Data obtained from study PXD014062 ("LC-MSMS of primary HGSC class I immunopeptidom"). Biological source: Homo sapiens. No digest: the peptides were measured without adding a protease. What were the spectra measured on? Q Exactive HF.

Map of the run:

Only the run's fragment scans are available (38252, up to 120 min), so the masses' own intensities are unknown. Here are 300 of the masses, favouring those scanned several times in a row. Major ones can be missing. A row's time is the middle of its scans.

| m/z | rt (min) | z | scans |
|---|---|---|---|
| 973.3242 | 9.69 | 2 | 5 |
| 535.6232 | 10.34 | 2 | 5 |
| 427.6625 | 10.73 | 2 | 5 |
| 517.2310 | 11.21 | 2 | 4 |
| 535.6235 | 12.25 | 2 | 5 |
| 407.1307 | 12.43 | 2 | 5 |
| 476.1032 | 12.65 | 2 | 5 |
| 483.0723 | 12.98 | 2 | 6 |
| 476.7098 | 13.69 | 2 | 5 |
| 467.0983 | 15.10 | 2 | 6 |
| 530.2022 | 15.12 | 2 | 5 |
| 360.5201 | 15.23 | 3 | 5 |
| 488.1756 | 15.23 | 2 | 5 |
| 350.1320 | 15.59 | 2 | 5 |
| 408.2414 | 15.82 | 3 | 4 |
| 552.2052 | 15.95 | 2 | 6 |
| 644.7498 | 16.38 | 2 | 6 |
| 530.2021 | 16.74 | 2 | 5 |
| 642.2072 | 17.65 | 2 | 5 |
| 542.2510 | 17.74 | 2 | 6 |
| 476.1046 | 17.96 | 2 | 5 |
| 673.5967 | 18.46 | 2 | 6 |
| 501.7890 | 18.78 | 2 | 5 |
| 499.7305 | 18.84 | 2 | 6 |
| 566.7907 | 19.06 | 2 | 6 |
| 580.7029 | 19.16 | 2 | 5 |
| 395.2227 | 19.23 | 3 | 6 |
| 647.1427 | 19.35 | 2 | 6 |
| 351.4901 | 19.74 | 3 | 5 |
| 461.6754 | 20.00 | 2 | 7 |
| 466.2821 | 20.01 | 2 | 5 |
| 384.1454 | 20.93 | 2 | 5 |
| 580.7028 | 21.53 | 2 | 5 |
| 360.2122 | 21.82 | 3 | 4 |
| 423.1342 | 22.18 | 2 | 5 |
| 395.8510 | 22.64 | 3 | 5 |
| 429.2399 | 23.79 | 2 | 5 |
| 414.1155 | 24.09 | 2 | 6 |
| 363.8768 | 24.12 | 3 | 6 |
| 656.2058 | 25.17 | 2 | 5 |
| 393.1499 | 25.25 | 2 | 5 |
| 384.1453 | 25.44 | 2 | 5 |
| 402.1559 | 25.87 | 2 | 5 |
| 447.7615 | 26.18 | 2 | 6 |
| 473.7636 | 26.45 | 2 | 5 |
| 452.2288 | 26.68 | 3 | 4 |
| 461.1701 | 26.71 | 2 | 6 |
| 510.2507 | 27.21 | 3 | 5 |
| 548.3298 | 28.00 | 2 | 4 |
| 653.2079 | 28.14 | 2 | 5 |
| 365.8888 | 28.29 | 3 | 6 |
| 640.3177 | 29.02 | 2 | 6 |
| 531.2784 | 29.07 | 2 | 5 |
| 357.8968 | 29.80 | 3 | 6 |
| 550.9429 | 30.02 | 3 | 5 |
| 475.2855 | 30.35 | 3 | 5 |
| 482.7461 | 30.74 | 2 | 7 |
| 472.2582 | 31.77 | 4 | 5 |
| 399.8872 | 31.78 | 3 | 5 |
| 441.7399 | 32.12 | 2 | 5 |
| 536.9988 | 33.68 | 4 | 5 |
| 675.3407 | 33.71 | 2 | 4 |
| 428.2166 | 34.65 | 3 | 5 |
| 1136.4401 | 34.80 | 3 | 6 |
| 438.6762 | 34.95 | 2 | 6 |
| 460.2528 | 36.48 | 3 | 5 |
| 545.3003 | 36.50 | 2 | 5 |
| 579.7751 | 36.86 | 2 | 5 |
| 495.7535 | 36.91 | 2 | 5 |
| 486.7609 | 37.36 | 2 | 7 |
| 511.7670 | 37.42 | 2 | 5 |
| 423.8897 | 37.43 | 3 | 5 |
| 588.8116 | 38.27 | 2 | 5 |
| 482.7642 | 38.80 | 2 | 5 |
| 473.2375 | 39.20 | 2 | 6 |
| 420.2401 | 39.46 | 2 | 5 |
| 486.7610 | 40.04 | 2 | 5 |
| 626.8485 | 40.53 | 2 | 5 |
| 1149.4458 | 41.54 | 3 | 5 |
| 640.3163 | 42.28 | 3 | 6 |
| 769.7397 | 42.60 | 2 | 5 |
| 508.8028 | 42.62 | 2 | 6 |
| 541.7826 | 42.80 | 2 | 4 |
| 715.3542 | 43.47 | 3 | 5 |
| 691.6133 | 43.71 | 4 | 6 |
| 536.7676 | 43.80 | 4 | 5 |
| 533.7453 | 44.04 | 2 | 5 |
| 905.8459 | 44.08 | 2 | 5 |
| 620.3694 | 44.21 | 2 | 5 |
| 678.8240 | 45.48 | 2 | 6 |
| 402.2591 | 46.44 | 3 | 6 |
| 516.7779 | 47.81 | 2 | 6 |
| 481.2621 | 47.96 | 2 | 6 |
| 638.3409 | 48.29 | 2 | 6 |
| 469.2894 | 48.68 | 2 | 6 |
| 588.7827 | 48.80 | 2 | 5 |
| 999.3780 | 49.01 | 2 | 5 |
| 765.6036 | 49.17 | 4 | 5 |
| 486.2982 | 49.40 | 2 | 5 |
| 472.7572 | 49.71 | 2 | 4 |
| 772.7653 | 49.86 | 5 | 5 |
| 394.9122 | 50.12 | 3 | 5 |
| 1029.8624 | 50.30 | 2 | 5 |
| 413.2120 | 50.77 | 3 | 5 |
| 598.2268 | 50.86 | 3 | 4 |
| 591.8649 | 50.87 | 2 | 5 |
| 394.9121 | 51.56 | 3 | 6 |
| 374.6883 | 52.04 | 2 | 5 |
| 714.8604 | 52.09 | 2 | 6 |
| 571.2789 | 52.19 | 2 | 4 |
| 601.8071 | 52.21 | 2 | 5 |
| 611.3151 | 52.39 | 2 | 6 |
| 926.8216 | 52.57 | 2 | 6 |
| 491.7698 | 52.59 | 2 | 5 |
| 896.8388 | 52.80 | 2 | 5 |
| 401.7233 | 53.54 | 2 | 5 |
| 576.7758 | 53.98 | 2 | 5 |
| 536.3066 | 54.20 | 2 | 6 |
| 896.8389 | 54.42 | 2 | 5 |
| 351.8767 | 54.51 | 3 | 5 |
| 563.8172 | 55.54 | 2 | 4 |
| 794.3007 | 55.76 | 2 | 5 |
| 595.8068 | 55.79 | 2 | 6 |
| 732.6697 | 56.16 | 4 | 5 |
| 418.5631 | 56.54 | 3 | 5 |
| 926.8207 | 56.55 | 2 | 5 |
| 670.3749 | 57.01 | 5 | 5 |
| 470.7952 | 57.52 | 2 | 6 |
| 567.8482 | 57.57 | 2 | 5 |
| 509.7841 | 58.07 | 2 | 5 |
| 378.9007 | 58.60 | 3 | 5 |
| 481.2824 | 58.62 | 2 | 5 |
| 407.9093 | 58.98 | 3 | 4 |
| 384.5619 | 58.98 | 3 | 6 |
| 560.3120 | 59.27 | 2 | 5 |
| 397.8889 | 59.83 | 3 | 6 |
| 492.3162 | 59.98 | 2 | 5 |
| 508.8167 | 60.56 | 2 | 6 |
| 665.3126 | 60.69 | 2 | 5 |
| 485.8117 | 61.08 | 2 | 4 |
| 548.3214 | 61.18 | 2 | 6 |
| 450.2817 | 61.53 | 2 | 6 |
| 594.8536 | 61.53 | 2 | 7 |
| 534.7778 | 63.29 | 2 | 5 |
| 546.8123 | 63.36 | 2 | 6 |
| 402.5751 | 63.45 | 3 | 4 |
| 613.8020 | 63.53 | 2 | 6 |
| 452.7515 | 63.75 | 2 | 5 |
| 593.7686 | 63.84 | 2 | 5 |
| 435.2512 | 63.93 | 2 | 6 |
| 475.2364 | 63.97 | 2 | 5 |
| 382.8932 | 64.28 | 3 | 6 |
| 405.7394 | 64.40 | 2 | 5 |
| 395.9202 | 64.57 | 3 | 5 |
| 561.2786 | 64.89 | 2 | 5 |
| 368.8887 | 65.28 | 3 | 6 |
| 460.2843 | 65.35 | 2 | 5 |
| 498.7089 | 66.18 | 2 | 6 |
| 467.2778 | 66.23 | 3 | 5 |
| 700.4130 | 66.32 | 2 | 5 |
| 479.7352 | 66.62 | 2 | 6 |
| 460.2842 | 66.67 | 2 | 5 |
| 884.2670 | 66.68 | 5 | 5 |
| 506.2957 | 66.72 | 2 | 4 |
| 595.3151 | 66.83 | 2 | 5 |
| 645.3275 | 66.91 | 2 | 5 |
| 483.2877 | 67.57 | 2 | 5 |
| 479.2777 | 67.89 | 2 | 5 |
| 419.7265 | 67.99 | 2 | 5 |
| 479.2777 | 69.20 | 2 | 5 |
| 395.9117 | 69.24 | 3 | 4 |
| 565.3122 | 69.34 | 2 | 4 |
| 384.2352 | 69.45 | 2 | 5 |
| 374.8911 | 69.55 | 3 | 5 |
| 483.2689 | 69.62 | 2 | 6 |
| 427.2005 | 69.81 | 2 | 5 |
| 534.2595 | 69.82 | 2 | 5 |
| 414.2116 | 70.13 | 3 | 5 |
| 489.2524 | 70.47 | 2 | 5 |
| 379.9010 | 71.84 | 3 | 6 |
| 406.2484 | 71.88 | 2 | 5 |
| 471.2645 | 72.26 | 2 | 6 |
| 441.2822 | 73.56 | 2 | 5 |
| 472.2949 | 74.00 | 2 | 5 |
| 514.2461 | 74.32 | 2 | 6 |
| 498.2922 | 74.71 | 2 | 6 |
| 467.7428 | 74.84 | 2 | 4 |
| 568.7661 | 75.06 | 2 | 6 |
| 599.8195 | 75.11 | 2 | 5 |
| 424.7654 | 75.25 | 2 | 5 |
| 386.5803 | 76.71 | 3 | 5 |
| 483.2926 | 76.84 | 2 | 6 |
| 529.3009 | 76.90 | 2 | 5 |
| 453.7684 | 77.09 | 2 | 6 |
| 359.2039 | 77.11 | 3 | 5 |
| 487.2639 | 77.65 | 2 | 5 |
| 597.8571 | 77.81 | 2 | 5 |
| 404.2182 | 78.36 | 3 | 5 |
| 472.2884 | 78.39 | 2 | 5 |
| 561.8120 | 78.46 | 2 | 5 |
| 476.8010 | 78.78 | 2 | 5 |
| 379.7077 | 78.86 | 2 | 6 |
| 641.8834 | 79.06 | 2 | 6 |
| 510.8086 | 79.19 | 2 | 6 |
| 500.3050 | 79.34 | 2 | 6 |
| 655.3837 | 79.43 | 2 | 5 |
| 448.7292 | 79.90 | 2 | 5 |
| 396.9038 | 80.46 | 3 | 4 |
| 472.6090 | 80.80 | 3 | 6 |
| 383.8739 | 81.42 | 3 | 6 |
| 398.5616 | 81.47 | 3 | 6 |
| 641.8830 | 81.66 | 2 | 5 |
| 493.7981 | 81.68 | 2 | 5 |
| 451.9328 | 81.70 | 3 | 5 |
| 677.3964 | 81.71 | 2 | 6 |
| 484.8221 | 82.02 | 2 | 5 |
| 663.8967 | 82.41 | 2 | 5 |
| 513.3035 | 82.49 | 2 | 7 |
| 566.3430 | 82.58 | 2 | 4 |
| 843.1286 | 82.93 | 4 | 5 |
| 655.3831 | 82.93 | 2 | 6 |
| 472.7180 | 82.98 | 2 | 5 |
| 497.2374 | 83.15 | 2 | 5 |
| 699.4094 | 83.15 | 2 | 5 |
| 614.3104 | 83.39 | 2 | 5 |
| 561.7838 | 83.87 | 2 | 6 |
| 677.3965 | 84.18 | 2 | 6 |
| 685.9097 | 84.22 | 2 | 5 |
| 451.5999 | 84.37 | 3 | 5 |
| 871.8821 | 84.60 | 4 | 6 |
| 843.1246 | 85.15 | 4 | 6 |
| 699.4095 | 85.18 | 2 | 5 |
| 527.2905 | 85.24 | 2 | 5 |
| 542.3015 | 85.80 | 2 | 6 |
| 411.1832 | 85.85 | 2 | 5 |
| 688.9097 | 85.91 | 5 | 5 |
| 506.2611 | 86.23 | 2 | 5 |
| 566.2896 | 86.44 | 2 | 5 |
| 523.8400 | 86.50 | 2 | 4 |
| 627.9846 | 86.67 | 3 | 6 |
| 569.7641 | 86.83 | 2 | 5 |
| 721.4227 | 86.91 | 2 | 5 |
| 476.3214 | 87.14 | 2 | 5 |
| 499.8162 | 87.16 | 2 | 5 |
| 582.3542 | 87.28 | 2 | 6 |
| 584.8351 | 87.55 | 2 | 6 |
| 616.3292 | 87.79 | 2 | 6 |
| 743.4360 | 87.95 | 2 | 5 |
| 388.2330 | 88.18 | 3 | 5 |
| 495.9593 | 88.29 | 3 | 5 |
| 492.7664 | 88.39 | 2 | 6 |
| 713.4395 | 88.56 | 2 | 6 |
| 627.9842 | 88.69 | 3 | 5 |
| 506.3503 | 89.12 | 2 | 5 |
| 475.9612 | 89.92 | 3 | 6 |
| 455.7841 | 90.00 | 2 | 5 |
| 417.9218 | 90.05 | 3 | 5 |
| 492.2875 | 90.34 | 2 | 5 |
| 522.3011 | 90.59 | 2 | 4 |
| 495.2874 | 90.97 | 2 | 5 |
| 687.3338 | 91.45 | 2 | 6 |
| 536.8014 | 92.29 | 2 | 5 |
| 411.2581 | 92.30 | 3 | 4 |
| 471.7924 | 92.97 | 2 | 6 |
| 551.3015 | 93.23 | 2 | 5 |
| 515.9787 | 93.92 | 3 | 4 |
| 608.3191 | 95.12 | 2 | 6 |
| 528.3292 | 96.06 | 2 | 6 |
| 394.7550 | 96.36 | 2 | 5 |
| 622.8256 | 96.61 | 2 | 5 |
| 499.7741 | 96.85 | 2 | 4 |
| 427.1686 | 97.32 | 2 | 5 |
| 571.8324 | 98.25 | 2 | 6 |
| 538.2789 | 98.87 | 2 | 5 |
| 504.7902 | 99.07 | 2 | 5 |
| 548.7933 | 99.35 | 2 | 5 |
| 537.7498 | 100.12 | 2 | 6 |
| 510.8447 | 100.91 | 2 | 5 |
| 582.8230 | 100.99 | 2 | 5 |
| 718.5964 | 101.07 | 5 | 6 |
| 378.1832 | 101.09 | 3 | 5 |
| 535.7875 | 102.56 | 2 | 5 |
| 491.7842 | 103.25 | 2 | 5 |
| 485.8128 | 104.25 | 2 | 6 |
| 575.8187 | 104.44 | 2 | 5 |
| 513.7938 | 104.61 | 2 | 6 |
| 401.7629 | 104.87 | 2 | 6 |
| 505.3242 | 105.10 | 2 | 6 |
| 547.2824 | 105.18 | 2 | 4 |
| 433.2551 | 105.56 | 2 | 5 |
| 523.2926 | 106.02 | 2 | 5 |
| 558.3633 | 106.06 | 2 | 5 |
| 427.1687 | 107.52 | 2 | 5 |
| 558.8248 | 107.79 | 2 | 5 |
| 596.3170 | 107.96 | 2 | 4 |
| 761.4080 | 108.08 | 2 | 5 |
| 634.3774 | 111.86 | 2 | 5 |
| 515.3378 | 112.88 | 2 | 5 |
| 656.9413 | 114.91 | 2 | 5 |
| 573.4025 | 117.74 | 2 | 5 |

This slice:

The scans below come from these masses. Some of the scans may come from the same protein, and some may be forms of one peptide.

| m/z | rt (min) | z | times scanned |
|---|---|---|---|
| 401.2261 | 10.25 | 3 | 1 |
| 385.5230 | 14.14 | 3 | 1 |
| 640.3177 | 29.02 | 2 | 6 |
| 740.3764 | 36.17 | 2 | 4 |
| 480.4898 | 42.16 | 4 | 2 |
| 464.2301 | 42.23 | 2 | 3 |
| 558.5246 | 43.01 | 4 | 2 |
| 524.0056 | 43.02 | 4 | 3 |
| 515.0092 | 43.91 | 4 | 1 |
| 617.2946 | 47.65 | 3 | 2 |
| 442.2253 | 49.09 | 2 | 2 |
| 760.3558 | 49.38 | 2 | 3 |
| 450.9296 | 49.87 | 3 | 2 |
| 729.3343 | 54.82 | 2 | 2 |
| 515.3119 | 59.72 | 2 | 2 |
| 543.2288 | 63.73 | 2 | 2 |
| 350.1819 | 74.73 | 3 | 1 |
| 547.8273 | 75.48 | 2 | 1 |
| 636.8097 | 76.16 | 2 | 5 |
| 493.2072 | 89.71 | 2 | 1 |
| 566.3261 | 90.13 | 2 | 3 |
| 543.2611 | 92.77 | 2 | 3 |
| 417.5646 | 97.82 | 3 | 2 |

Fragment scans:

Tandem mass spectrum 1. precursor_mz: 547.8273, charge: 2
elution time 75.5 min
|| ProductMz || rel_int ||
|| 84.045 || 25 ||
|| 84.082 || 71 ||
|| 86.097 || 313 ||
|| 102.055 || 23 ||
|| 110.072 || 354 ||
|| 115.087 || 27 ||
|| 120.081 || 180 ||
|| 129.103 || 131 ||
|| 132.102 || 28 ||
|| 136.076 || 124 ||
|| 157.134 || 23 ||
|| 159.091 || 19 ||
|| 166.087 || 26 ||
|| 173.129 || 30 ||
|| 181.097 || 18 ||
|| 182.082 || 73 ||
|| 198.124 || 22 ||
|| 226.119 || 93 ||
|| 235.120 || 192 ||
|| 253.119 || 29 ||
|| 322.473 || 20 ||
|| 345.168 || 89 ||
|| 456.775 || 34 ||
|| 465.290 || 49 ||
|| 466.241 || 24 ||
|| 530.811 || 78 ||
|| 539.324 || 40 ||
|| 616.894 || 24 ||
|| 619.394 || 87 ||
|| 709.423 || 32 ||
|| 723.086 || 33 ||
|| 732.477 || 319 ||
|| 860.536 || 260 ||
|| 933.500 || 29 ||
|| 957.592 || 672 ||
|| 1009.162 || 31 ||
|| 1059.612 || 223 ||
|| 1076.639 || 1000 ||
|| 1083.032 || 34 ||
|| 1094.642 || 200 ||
Top hit: HPQIIIRAF (very high, 99%)
From: T-complex protein 1 subunit eta (CCT7, Q99832)
Assigned peaks:
957.592: y8
110.072: imm H
732.477: y6
86.097: imm L/I
860.536: y7
235.120: b2
120.081: imm F
226.119: int PQ
345.168: b3-H2O
619.394: y5
465.290: b8++
456.775: b8-NH3++
166.087: y1
84.045: imm Q-NH3
198.124: int PQ-CO

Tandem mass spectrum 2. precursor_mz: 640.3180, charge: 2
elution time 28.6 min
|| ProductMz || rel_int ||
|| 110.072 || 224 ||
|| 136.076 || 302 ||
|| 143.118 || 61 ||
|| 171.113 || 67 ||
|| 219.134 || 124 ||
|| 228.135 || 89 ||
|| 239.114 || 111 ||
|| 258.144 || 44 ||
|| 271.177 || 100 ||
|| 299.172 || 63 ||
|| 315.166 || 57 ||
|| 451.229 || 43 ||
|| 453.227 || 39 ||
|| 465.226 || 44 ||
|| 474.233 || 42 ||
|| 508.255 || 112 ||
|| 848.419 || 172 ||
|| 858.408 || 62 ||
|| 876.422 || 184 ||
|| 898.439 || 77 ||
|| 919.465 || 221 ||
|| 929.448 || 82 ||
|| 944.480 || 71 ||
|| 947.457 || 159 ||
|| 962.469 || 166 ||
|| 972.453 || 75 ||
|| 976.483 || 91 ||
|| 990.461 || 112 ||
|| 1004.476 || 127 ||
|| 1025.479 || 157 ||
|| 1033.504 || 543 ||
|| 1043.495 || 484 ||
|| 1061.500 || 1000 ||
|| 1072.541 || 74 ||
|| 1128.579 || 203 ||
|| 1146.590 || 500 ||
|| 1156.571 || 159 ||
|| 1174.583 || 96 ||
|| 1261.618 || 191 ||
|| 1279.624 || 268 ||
Top hit: HTKTTSGYAGGLS (very high, 99%)
From: Keratin, type II cytoskeletal 8 (KRT8, P05787) (or a close relative)
Assigned peaks:
1061.500: b11
1033.504: a11
1146.590: a12
1043.495: b11-H2O
136.076: imm Y
1279.624: p
110.072: imm H
919.465: a9
876.422: b8
947.457: b9
1156.571: b12-H2O
1004.476: b10
219.134: y2
239.114: b2
1174.583: b12
976.483: a10
228.135: int GGL
929.448: b9-H2O
171.113: int GL
299.172: int AGGL
858.408: b8-H2O
143.118: int GL-CO
315.166: y4-H2O
258.144: y3-H2O
465.226: b9-H2O++
451.229: b4-NH3
474.233: b9++

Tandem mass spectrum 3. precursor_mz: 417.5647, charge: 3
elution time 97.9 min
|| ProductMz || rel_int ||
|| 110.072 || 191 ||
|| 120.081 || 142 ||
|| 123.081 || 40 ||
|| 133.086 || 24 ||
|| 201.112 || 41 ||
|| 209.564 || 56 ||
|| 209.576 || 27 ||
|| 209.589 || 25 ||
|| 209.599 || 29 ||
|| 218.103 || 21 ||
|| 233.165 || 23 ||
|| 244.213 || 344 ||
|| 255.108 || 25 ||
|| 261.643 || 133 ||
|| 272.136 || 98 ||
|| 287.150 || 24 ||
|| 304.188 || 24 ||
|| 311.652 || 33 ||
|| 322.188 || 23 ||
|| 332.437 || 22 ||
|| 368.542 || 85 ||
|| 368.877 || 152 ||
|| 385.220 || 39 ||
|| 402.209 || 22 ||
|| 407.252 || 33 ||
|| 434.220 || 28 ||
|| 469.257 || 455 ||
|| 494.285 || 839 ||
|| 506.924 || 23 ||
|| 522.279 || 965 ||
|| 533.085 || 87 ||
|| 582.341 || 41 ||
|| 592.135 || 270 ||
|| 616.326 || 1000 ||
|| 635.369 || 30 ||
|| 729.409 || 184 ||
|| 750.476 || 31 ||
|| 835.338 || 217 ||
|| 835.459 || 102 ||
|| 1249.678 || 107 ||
Top hit: DRIHIFFRF (very high, 99%)
From: Pre-mRNA-processing-splicing factor 8 (PRPF8, Q6P2Q9)
Assigned peaks:
616.326: y4
522.279: b4
494.285: a4
469.257: y3
110.072: imm H
729.409: y5
120.081: imm F
261.643: b4++
272.136: b2
385.220: b3
407.252: int RIH
635.369: b5
255.108: b2-NH3
322.188: y2

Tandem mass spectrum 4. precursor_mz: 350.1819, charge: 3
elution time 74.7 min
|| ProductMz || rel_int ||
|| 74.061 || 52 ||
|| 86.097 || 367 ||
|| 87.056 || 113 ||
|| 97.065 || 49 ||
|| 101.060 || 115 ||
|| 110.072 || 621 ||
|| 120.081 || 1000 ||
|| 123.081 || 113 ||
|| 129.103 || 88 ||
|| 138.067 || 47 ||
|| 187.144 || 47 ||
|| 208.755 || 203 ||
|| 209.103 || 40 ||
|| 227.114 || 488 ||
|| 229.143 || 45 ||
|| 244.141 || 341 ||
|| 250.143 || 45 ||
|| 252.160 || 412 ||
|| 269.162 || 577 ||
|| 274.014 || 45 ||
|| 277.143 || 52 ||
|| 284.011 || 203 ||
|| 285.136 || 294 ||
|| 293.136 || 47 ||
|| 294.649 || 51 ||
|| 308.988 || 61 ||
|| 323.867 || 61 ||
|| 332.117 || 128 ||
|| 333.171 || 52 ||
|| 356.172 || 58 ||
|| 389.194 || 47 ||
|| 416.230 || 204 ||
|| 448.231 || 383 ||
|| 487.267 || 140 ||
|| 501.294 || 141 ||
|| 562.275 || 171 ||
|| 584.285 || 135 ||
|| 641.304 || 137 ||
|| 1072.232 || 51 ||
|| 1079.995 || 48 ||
Top hit: SRFGNAFHL (very high, 99%)
From: Pre-mRNA-processing-splicing factor 8 (PRPF8, Q6P2Q9)
Assigned peaks:
120.081: imm F
110.072: imm H
269.162: y2
227.114: b2-NH3
448.231: b4
86.097: imm L/I
244.141: b2
285.136: int FH
416.230: y3
562.275: b5
487.267: y4
641.304: y6-NH3
584.285: y5-NH3
87.056: imm N
356.172: int AFH

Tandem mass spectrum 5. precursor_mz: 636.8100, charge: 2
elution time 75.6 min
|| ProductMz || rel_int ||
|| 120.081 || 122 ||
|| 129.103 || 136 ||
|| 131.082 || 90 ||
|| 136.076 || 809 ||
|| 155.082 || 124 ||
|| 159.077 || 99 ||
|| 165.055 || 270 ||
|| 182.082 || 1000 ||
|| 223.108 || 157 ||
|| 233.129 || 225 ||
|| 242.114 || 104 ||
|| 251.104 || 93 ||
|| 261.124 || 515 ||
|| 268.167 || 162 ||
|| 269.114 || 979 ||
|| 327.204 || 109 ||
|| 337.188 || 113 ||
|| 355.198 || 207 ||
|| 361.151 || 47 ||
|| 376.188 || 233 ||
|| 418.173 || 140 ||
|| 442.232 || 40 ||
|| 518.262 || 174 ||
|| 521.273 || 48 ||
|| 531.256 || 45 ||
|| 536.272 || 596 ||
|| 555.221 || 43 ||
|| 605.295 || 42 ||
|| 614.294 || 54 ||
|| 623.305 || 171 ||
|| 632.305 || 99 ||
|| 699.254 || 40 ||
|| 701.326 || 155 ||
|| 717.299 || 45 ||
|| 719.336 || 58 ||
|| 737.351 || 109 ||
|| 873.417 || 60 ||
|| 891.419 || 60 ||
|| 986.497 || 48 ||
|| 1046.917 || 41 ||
Top hit: SAYGGLTSPGLSY (very high, 99%)
From: Keratin, type II cytoskeletal 8 (KRT8, P05787) (or a close relative)
Assigned peaks:
182.082: y1
269.114: y2
136.076: imm Y
536.272: y5
355.198: int SPGL
518.262: y5-H2O
623.305: y6
268.167: int PGL
418.173: b5-H2O
155.082: int PG
737.351: b8
242.114: int SPG
632.305: b7-H2O
159.077: b2
251.104: y2-H2O
131.082: a2
873.417: b10-H2O
891.419: b10
719.336: b8-H2O
986.497: b11-H2O
361.151: b4-H2O
531.256: b6-H2O
605.295: y6-H2O

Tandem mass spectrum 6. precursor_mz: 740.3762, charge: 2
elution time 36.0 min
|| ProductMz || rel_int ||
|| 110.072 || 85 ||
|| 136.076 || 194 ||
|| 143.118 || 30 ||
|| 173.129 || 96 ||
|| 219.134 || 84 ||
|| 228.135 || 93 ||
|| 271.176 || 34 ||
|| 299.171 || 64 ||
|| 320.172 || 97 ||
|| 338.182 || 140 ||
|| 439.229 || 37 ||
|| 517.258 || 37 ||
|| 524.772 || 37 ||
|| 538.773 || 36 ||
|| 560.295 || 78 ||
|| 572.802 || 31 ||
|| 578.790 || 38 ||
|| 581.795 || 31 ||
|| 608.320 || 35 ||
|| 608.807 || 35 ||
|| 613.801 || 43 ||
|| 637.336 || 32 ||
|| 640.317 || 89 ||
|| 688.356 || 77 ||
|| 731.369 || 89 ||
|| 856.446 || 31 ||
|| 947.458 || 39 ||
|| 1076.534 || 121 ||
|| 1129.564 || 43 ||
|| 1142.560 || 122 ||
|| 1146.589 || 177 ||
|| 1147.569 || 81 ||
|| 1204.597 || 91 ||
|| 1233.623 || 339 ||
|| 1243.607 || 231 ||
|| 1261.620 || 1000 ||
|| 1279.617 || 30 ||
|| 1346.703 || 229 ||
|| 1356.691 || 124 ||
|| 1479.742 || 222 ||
Against scan 2, this peptide measures about 200.12 Da heavier. Shared peaks include that scan's y2. Shifted by that mass: that scan's b2 to 439.229 (b4 here), b8 to 1076.534 (b10 here), b9 to 1147.569 (b11 here), b10 to 1204.597 (b12 here), b11 to 1261.620 (b13 here).
Top hit: SIHTKTTSGYAGGLS (very high, 99%)
From: Keratin, type II cytoskeletal 8 (KRT8, P05787) (or a close relative)
Assigned peaks:
1261.620: b13
1233.623: a13
1243.607: b13-H2O
1479.742: p
136.076: imm Y
338.182: b3
1356.691: b14-H2O
1142.560: y12
1076.534: b10
320.172: b3-H2O
173.129: a2
228.135: int GGL
1204.597: b12
640.317: y13++
731.369: p-H2O++
110.072: imm H
219.134: y2
1147.569: b11
688.356: y14-NH3++
299.171: int AGGL
1129.564: b11-H2O
439.229: b4
538.773: b10++
856.446: b8
1279.617: y13

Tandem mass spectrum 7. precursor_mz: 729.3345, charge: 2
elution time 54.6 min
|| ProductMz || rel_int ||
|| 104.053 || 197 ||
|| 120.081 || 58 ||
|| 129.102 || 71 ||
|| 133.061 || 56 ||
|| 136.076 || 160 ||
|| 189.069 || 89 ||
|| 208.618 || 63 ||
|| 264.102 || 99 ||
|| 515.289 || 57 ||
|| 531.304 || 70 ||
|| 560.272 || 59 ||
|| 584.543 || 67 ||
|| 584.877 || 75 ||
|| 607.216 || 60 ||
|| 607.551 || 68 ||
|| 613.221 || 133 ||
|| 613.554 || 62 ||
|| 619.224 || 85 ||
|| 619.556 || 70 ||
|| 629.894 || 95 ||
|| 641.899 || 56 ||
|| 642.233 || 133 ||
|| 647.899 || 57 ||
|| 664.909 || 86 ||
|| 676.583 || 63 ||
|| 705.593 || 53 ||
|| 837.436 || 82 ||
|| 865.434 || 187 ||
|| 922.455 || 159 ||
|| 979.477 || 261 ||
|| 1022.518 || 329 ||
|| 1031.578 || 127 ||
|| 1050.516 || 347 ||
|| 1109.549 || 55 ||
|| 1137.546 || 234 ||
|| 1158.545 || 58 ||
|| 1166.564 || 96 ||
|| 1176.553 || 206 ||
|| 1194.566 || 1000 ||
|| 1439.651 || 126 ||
Top hit: FRGGLGGGYGGASGMGG (very high, 99%)
From: Keratin, type II cytoskeletal 8 (KRT8, P05787) (or a close relative)
Assigned peaks:
1194.566: b14
1050.516: b12
1022.518: a12
979.477: b11
1137.546: b13
1176.553: b14-H2O
104.053: imm M
865.434: b9
136.076: imm Y
922.455: b10
264.102: y3
189.069: int GM
837.436: a9
531.304: b5
560.272: b13-H2O++
120.081: imm F
133.061: y2
1109.549: a13

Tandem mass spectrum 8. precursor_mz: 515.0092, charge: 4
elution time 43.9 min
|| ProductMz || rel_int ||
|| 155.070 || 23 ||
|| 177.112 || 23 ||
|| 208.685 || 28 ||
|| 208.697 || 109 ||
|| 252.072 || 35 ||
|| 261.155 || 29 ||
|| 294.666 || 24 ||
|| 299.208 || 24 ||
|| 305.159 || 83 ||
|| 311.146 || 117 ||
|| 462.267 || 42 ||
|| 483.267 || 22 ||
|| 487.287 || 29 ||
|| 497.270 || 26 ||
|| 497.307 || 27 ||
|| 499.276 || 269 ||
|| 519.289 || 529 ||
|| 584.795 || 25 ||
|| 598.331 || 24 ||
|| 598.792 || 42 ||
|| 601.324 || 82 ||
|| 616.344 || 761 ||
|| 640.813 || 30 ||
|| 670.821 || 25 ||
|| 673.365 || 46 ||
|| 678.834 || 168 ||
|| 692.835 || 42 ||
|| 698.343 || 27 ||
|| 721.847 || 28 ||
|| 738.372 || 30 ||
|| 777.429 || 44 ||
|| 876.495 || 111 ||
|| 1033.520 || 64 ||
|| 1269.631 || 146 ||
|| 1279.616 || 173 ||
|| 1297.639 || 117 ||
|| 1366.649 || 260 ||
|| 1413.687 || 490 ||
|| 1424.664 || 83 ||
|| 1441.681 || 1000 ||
Top hit: SGPRAFSSRSYTSGPGSRIS (high, 90%)
From: Keratin, type II cytoskeletal 8 (KRT8, P05787) (or a close relative)
Assigned peaks:
1441.681: b14
616.344: y6
519.289: y5
1413.687: a14
1366.649: b13-H2O
1279.616: b12-H2O
1269.631: a12
1297.639: b12
1424.664: b14-NH3
1033.520: b10
673.365: y7
598.792: b11++
692.835: b13++
462.267: y4
598.331: y6-H2O

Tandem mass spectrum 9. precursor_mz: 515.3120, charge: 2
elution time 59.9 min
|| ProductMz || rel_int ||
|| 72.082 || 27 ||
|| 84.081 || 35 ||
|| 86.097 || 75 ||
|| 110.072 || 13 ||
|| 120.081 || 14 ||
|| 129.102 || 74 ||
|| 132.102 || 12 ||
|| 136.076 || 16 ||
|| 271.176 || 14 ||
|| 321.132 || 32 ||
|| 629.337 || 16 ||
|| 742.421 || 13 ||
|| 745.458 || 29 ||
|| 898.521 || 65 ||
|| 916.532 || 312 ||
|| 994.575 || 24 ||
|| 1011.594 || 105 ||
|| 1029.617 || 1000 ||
Top hit: QRSSGIIRL (high, 90%)
From: Tight junction protein 1 (TJP1, Q07157)
Assigned peaks:
1029.617: p
86.097: imm L/I
898.521: b8
745.458: y7
629.337: b6
271.176: y2-NH3
742.421: b7
132.102: y1

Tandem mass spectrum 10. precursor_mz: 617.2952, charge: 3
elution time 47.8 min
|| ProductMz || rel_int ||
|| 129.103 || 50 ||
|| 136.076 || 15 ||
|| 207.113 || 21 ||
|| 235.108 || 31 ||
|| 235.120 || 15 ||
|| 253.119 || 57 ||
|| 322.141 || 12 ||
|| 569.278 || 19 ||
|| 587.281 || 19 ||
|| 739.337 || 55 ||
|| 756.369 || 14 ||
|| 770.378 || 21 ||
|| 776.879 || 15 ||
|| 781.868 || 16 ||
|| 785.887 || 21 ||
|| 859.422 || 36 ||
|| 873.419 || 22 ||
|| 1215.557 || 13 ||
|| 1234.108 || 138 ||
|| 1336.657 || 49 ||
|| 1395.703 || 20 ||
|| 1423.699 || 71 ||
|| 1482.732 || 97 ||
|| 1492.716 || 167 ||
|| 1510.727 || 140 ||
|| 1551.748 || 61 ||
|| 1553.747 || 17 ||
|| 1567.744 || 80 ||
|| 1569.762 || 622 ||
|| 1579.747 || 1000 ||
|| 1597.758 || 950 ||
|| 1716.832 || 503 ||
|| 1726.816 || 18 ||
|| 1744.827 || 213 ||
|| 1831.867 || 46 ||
Top hit: SRSYTSGPGSRISSSSFS (high, 90%)
From: Keratin, type II cytoskeletal 8 (KRT8, P05787) (or a close relative)
Assigned peaks:
1579.747: b16-H2O
1597.758: b16
1569.762: a16
1716.832: a17
1744.827: b17
1492.716: b15-H2O
1510.727: b15
1482.732: a15
1423.699: b14
253.119: y2
739.337: b7
1336.657: b13
235.108: y2-H2O
1395.703: a14
1726.816: b17-H2O
136.076: imm Y
322.141: y3-H2O

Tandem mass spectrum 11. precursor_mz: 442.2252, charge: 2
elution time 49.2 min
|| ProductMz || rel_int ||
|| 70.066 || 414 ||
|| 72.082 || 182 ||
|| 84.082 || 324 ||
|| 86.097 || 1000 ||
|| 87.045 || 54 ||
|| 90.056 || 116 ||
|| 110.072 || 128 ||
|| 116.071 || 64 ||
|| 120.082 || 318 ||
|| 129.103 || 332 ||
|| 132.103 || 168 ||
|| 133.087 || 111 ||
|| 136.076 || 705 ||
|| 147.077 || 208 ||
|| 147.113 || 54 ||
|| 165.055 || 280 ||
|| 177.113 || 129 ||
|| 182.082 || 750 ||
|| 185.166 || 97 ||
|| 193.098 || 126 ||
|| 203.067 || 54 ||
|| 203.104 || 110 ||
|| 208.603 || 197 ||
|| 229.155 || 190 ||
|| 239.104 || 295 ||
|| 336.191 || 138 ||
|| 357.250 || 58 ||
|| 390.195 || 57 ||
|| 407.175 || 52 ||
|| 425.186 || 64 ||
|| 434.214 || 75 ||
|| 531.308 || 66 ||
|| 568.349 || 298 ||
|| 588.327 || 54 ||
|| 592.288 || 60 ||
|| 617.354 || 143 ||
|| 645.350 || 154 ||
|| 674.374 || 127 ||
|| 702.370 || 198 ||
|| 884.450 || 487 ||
Top hit: FRGGLGGGY (very high, 99%)
From: Keratin, type II cytoskeletal 8 (KRT8, P05787) (or a close relative)
Assigned peaks:
86.097: imm L/I
182.082: y1
136.076: imm Y
120.082: imm F
239.104: y2
702.370: b8
645.350: b7
617.354: a7
674.374: a8
531.308: b5
588.327: b6

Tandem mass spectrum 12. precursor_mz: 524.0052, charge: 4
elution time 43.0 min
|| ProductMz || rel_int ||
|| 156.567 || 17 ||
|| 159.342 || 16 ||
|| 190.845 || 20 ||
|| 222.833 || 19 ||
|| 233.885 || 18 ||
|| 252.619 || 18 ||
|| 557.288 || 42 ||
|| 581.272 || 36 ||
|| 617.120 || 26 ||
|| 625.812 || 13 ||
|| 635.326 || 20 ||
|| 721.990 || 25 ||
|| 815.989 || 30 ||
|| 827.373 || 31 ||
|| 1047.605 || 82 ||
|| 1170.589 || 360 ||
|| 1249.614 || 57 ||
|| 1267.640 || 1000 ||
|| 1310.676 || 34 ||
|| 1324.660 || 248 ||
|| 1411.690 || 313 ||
Top hit: SSRSYTSGPGSRISSSSFSR (high, 90%)
From: Keratin, type II cytoskeletal 8 (KRT8, P05787) (or a close relative)
Assigned peaks:
1267.640: y12
1170.589: y11
1411.690: y14
1324.660: y13
557.288: y10++
581.272: b5
625.812: y12-NH3++

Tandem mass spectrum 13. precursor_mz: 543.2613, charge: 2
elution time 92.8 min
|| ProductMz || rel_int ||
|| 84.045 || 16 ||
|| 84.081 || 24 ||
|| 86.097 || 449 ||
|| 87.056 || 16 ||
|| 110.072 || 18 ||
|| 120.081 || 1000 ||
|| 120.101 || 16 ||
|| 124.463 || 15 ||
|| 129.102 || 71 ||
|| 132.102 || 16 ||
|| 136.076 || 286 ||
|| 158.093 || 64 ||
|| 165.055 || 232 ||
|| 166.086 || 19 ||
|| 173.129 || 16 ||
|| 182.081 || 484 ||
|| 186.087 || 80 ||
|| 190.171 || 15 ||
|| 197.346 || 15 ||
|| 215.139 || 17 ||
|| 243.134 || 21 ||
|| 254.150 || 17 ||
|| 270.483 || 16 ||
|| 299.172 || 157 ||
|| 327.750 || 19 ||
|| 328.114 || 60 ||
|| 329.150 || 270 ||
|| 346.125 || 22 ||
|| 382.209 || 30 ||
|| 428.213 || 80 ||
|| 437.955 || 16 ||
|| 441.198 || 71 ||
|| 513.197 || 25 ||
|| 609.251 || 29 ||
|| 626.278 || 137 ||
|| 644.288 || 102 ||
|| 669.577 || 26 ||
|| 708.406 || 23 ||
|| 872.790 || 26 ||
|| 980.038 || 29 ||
Top hit: NAIEDTIFY (very high, 99%)
From: Tumor susceptibility gene 101 protein (TSG101, Q99816)
Assigned peaks:
120.081: imm F
182.081: y1
86.097: imm L/I
136.076: imm Y
329.150: y2
299.172: b3
626.278: b6-H2O
644.288: b6
186.087: b2
428.213: b4
158.093: a2
328.114: int EDT-H2O
346.125: int EDT
243.134: int IE
215.139: int TI
84.045: imm E-H2O
87.056: a1

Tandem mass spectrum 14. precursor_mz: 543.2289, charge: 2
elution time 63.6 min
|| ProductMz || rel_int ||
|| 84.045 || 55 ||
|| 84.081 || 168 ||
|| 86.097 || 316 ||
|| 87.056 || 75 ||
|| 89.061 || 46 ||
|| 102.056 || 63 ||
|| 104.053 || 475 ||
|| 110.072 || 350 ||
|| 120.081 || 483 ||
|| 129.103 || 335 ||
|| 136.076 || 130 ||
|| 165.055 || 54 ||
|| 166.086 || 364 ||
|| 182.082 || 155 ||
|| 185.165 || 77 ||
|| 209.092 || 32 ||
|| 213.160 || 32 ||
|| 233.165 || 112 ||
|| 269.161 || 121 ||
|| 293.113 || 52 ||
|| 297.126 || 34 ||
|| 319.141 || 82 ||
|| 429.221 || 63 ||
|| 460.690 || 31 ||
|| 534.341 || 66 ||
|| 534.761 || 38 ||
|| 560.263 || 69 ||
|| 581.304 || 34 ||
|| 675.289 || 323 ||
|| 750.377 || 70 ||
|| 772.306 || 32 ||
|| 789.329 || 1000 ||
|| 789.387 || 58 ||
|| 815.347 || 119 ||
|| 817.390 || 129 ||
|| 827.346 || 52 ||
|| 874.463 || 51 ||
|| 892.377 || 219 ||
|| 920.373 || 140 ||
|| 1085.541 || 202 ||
Top hit: ARSNMDNMF (very high, 99%)
From: Keratin, type II cytoskeletal 8 (KRT8, P05787) (or a close relative)
Assigned peaks:
789.329: b7
120.081: imm F
104.053: imm M
166.086: y1
675.289: b6
892.377: a8
920.373: b8
87.056: imm N
560.263: b5
429.221: b4
297.126: y2
772.306: b7-NH3
460.690: b8++

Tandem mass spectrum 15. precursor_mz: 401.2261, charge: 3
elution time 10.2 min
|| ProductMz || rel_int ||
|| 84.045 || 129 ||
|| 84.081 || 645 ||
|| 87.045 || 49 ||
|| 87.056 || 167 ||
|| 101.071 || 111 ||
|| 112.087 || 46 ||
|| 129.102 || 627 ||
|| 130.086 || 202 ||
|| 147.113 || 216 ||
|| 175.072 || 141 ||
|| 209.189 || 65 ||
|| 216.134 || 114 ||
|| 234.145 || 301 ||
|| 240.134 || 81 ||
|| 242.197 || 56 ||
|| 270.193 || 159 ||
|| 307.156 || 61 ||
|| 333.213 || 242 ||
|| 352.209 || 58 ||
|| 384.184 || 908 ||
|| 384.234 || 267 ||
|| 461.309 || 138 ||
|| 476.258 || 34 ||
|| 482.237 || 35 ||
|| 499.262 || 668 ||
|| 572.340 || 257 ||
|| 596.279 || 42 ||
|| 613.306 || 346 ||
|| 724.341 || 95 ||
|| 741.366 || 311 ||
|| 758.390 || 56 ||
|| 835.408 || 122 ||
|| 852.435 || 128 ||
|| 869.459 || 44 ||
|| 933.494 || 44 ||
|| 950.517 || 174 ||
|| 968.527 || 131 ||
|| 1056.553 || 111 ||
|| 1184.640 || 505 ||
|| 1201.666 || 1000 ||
Top hit: RINDNQKVSK (very high, 99%)
From: Troponin T, cardiac muscle (TNNT2, P45379)
Assigned peaks:
1201.666: p
499.262: b4
84.081: imm K-NH3
129.102: y1-H2O
613.306: b5
741.366: b6
234.145: y2
384.234: b3
572.340: y5-NH3
333.213: y3
147.113: y1
130.086: y1-NH3
950.517: b8-H2O
87.056: imm N
270.193: b2
461.309: y4
968.527: b8
84.045: imm Q-NH3
852.435: b7-NH3
216.134: y2-H2O
101.071: imm Q
724.341: b6-NH3
307.156: b5++
352.209: y6++
242.197: a2
112.087: imm R-NH3
869.459: b7
596.279: b5-NH3
482.237: b4-NH3
476.258: b8-NH3++

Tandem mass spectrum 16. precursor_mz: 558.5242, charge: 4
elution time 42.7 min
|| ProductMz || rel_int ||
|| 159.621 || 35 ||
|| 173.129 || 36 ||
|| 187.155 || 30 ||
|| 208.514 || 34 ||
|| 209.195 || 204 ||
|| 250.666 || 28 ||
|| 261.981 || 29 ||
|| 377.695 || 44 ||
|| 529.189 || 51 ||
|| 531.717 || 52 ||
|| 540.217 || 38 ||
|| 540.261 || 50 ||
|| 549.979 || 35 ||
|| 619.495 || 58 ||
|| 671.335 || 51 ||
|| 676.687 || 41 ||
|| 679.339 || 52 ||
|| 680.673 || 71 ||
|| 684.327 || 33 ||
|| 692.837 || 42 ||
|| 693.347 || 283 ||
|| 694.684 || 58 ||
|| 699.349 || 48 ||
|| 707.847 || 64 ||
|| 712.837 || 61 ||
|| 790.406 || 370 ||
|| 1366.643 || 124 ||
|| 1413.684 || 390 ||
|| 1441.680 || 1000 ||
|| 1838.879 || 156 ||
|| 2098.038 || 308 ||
Compared with scan 8, the neutral mass is about 174.06 Da heavier. The peaks in common include that scan's b13++ and b14. Moved by the same mass: scan 8's y5 to 693.347 (y7 here), y6 to 790.406 (y8 here).
Top hit: SGPRAFSSRSYTSGPGSRISSS (low, 60%); else none of these (low, 40%)
From: Keratin, type II cytoskeletal 8 (KRT8, P05787) (or a close relative), if the peptide is right
Assigned peaks:
1441.680: b14
1413.684: a14
790.406: y8
693.347: y7
1838.879: b18
1366.643: b13-H2O
712.837: b14-NH3++
692.837: b13++
684.327: b13-NH3++

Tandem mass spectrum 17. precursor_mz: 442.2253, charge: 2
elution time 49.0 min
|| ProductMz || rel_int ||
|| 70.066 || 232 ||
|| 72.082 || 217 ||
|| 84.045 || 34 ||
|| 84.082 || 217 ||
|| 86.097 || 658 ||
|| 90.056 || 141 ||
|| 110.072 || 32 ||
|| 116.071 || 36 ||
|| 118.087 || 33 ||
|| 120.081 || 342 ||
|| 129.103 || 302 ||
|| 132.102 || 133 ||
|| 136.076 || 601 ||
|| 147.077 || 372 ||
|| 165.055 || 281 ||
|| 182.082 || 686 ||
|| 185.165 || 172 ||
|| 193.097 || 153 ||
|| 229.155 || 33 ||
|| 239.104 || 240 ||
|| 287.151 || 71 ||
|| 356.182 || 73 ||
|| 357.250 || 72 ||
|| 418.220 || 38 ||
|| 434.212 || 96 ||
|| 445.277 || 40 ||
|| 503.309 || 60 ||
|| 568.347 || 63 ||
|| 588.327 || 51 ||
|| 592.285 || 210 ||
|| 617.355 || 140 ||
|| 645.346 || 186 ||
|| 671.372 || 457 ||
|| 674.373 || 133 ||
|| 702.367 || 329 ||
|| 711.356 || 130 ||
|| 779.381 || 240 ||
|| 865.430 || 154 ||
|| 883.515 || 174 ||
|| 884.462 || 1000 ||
Same precursor as scan 11 and at about the same time. The peaks in common include that scan's b6, b7, b8, y1 and y2.
Top hit: FRGGLGGGY (very high, 99%)
From: Keratin, type II cytoskeletal 8 (KRT8, P05787) (or a close relative)
Assigned peaks:
182.082: y1
86.097: imm L/I
136.076: imm Y
120.081: imm F
702.367: b8
239.104: y2
645.346: b7
617.355: a7
674.373: a8
287.151: b2-NH3
588.327: b6
418.220: b4

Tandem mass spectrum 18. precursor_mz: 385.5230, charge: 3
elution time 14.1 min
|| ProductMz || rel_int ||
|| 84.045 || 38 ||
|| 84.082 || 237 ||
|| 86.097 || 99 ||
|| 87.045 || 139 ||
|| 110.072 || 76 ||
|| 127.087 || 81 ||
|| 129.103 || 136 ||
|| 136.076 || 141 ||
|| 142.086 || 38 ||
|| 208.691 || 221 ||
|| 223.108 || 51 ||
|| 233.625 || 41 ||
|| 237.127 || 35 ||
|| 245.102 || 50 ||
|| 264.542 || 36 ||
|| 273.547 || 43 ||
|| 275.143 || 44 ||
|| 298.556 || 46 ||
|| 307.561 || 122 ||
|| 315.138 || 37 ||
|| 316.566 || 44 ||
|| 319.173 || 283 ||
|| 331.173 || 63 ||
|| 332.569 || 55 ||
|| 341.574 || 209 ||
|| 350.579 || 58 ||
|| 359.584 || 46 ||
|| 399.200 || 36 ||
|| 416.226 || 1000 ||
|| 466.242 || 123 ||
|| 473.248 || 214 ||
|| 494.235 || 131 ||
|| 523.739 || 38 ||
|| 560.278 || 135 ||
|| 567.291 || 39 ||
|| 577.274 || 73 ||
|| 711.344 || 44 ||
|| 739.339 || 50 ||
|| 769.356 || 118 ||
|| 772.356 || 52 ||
Top hit: SRSYTSGPGSR (very high, 99%)
From: Keratin, type II cytoskeletal 8 (KRT8, P05787) (or a close relative)
Assigned peaks:
416.226: y4
319.173: y3
473.248: y5
136.076: imm Y
560.278: y6
494.235: b4
466.242: a4
577.274: b5-H2O
331.173: b3
739.339: b7
711.344: a7
399.200: y4-NH3
237.127: y5++

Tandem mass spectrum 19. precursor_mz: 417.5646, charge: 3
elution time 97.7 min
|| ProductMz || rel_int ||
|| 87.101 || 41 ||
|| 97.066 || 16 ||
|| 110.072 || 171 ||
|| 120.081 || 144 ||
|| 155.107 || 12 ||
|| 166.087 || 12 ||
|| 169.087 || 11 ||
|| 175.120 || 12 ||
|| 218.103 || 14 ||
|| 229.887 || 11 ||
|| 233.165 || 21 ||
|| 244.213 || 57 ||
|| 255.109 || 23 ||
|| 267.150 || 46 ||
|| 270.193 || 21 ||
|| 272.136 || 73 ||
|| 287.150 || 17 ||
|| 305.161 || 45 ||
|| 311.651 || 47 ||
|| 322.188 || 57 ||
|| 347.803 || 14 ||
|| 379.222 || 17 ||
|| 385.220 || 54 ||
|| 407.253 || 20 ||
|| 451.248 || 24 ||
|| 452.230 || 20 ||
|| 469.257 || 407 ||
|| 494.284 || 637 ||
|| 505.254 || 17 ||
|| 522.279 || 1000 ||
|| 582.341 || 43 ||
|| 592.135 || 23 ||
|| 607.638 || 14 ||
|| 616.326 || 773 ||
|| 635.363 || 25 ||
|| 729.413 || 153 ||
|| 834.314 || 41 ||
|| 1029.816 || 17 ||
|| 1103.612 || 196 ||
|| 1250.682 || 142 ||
The same precursor as scan 3 and at about the same time. Recurring here: scan 3's b2, b3, b4, b5, y2, y3, y4 and y5.
Top hit: DRIHIFFRF (very high, 99%)
From: Pre-mRNA-processing-splicing factor 8 (PRPF8, Q6P2Q9)
Assigned peaks:
522.279: b4
616.326: y4
494.284: a4
469.257: y3
110.072: imm H
729.413: y5
120.081: imm F
1250.682: p
272.136: b2
322.188: y2
385.220: b3
305.161: y2-NH3
635.363: b5
451.248: y3-H2O
255.109: b2-NH3
270.193: int RI
407.253: int RIH
452.230: y3-NH3
379.222: y8+++
505.254: b4-NH3
166.087: y1

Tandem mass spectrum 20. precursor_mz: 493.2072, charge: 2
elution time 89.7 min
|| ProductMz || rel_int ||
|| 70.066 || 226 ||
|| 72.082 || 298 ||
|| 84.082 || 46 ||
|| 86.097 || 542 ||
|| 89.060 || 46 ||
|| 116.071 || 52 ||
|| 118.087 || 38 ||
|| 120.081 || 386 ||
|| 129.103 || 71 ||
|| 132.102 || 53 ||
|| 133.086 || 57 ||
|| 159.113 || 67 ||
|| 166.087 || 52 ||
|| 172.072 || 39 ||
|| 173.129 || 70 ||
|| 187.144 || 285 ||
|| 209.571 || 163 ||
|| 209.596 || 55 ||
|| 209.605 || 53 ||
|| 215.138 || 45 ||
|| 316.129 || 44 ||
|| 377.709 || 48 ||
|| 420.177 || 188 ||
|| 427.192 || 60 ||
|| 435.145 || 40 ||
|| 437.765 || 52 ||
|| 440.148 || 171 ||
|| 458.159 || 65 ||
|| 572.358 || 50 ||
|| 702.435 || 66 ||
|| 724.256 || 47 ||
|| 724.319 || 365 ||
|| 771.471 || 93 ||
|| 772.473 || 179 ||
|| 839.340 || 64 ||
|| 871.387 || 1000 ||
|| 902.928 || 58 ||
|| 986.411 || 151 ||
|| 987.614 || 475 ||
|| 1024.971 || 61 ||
Top hit: no reliable match

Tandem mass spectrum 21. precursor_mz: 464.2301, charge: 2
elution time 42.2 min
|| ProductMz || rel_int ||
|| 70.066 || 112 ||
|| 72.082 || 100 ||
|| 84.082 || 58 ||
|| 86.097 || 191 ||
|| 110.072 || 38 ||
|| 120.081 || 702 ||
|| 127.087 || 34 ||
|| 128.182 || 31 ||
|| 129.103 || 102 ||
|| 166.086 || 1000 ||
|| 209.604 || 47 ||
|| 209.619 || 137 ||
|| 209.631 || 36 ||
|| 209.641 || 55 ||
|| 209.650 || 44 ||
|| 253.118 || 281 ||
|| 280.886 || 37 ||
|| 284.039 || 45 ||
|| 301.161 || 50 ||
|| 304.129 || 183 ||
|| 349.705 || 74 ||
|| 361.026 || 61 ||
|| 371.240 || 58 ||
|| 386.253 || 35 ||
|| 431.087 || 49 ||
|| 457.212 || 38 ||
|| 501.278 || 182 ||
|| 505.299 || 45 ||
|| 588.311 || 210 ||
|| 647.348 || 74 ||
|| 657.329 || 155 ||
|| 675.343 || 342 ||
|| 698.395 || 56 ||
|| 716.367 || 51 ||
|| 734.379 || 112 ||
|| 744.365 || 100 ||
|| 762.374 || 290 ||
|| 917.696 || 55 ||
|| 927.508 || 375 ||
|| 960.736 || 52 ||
Relative to scan 10, the neutral mass is about 922.42 Da lighter. Moved by the same mass: that scan's b14 to 501.278 (b5 here), b15 to 588.311 (b6 here), b16 to 675.343 (b7 here).
Top hit: GSRISSSSF (high, 90%)
From: Keratin, type II cytoskeletal 8 (KRT8, P05787) (or a close relative)
Assigned peaks:
166.086: y1
120.081: imm F
675.343: b7
762.374: b8
253.118: y2
588.311: b6
86.097: imm L/I
501.278: b5
657.329: b7-H2O
734.379: a8
744.365: b8-H2O
647.348: a7
301.161: b3

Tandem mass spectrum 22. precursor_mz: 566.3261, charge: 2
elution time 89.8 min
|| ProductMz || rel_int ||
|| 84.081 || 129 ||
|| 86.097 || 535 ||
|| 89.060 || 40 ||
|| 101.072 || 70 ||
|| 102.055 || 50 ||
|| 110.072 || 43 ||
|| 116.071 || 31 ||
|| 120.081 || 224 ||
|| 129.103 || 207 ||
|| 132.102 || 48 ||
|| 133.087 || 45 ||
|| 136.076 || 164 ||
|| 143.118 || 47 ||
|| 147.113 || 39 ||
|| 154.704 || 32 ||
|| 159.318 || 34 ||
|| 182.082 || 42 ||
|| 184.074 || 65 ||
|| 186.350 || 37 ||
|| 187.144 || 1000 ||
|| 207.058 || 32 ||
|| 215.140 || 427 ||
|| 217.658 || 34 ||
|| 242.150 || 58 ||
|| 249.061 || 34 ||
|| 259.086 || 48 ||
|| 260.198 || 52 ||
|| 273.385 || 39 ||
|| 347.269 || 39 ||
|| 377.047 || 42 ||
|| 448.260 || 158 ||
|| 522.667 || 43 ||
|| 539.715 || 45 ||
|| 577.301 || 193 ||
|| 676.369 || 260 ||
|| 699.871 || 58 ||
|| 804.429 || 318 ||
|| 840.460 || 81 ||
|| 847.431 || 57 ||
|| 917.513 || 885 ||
Top hit: TLLQVEGMLK (very high, 99%)
From: Circadian-associated transcriptional repressor (CIART, Q8N365)
Assigned peaks:
187.144: a2
917.513: y8
86.097: imm L/I
215.140: b2
804.429: y7
676.369: y6
129.103: y1-H2O
577.301: y5
448.260: y4
84.081: imm K-NH3
101.072: imm Q
242.150: int LQ
260.198: y2
102.055: imm E
147.113: y1

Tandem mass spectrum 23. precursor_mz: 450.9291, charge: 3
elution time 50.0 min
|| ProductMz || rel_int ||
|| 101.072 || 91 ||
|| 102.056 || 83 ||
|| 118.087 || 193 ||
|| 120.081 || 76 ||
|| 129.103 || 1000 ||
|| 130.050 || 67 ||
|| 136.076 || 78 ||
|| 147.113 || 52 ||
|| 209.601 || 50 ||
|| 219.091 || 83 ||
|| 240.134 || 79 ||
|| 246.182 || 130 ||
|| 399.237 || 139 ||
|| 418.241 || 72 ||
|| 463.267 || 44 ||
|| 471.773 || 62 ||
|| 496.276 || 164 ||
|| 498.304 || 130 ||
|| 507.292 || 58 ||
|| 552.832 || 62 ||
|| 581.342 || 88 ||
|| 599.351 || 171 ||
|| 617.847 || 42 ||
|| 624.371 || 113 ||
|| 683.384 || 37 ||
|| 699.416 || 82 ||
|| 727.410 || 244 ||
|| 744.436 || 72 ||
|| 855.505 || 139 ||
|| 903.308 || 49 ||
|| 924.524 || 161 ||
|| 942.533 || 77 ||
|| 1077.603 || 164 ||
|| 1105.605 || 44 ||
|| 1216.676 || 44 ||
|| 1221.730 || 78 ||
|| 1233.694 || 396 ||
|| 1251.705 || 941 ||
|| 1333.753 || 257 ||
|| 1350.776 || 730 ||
Top hit: (ac)-SIRVTQKSYKV (very high, 99%)
From: Keratin, type II cytoskeletal 8 (KRT8, P05787) (or a close relative)
Assigned peaks:
1350.776: p
1233.694: b10
727.410: b6
118.087: y1
599.351: b5
1077.603: a9
496.276: y4
924.524: b8-H2O
399.237: b3
855.505: b7
246.182: y2
498.304: b4
624.371: y5
101.072: imm Q
581.342: b5-H2O
102.056: a1
699.416: a6
1221.730: y10
136.076: imm Y
942.533: b8
418.241: y7-H2O++
130.050: b1
471.773: b8++
507.292: int KSYK
1216.676: b10-NH3
1105.605: b9

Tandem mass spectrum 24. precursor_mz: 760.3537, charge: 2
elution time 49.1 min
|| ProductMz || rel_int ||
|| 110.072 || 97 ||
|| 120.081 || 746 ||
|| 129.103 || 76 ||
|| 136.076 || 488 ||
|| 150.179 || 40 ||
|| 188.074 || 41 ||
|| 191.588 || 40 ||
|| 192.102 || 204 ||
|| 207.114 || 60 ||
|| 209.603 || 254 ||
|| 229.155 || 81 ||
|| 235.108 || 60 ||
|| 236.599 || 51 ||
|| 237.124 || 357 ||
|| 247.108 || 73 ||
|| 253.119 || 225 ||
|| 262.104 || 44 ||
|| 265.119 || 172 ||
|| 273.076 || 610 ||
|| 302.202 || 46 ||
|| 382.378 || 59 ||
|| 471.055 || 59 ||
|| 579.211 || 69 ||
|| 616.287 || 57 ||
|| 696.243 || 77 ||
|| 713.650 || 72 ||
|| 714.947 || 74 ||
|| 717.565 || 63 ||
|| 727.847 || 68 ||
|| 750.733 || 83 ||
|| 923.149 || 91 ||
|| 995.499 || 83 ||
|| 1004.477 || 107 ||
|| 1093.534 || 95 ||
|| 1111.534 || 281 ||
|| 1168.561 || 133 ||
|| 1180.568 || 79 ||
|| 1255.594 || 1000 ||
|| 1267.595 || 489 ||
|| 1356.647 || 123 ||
Relative to scan 10, this peptide measures about 330.17 Da lighter. Recurring here: scan 10's y2. Moved by the same mass: that scan's b14 to 1093.534 (b11 here), b15 to 1180.568 (b12 here), b16 to 1267.595 (b13 here).
Top hit: YTSGPGSRISSSSFS (very high, 99%)
From: Keratin, type II cytoskeletal 8 (KRT8, P05787) (or a close relative)
Assigned peaks:
1255.594: y13
120.081: imm F
1267.595: b13
136.076: imm Y
237.124: a2
1111.534: y11
253.119: y2
265.119: b2
1168.561: y12
1356.647: y14
1093.534: b11
1180.568: b12
247.108: b2-H2O
235.108: y2-H2O
262.104: int SSS

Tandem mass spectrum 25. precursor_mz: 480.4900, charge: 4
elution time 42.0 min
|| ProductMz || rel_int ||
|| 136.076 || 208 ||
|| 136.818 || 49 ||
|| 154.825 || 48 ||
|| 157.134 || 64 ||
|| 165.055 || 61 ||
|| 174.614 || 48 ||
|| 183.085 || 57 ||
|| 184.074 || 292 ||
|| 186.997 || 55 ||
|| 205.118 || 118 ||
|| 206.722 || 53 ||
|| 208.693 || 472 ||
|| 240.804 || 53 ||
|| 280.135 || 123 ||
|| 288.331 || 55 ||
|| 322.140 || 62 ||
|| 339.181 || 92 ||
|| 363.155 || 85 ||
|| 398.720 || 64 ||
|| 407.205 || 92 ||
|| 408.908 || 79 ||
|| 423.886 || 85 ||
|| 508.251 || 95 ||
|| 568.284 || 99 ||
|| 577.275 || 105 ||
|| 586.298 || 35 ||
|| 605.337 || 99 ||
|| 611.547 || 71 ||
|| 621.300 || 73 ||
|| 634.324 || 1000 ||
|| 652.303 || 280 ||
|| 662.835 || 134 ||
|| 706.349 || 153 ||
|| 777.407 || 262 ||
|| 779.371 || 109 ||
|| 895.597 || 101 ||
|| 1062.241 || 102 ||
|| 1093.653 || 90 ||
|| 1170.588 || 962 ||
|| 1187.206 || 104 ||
Top hit: RSYTSGPGSRISSSSFSR (high, 90%)
From: Keratin, type II cytoskeletal 8 (KRT8, P05787) (or a close relative)
Assigned peaks:
634.324: y12++
1170.588: y11
652.303: b6
136.076: imm Y
706.349: y14++
662.835: y13++
577.275: b5-H2O
508.251: b4
407.205: b3
322.140: int SSF

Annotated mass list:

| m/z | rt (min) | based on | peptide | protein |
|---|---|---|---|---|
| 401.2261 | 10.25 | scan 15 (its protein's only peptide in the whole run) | RINDNQKVSK | TNNT2 (rests on one peptide) |
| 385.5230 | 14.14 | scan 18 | SRSYTSGPGSR | KRT8 (or a close relative) |
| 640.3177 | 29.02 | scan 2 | HTKTTSGYAGGLS | KRT8 (or a close relative) |
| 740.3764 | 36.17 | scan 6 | SIHTKTTSGYAGGLS | KRT8 (or a close relative) |
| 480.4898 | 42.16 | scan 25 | RSYTSGPGSRISSSSFSR | KRT8 (or a close relative) |
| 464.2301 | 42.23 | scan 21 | GSRISSSSF | KRT8 (or a close relative) |
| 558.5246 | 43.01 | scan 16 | SGPRAFSSRSYTSGPGSRISSS (uncertain) | KRT8 (or a close relative), if the peptide is right |
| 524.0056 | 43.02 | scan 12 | SSRSYTSGPGSRISSSSFSR | KRT8 (or a close relative) |
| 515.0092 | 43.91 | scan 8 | SGPRAFSSRSYTSGPGSRIS | KRT8 (or a close relative) |
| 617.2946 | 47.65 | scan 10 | SRSYTSGPGSRISSSSFS | KRT8 (or a close relative) |
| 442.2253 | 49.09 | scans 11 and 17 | FRGGLGGGY | KRT8 (or a close relative) |
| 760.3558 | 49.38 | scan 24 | YTSGPGSRISSSSFS | KRT8 (or a close relative) |
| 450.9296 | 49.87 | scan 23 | (ac)-SIRVTQKSYKV | KRT8 (or a close relative) |
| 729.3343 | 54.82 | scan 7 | FRGGLGGGYGGASGMGG | KRT8 (or a close relative) |
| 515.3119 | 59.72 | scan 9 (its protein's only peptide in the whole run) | QRSSGIIRL | TJP1 (rests on one peptide) |
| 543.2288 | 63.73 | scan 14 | ARSNMDNMF | KRT8 (or a close relative) |
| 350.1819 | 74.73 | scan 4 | SRFGNAFHL | PRPF8 |
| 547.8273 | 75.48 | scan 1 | HPQIIIRAF | CCT7 |
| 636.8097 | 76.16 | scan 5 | SAYGGLTSPGLSY | KRT8 (or a close relative) |
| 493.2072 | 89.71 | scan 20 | unlabelled | - |
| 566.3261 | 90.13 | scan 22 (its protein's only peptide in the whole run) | TLLQVEGMLK | CIART (rests on one peptide) |
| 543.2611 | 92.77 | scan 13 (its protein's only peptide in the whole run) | NAIEDTIFY | TSG101 (rests on one peptide) |
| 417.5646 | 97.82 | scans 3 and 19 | DRIHIFFRF | PRPF8 |

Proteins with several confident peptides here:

- Scans 2, 5, 6, 7, 8, 10, 11, 12, 14, 17, 18, 21, 23, 24 and 25: 14 peptides of Keratin, type II cytoskeletal 8 (KRT8, P05787). These scans cover residues 2-12, 15-40, 46-62, 132-140 and 410-437 of its 483 residues. Scan 16 may belong here too.
- Scans 3, 4 and 19: 2 peptides of Pre-mRNA-processing-splicing factor 8 (PRPF8, Q6P2Q9). These scans cover residues 538-546 and 1093-1101 of its 2335 residues.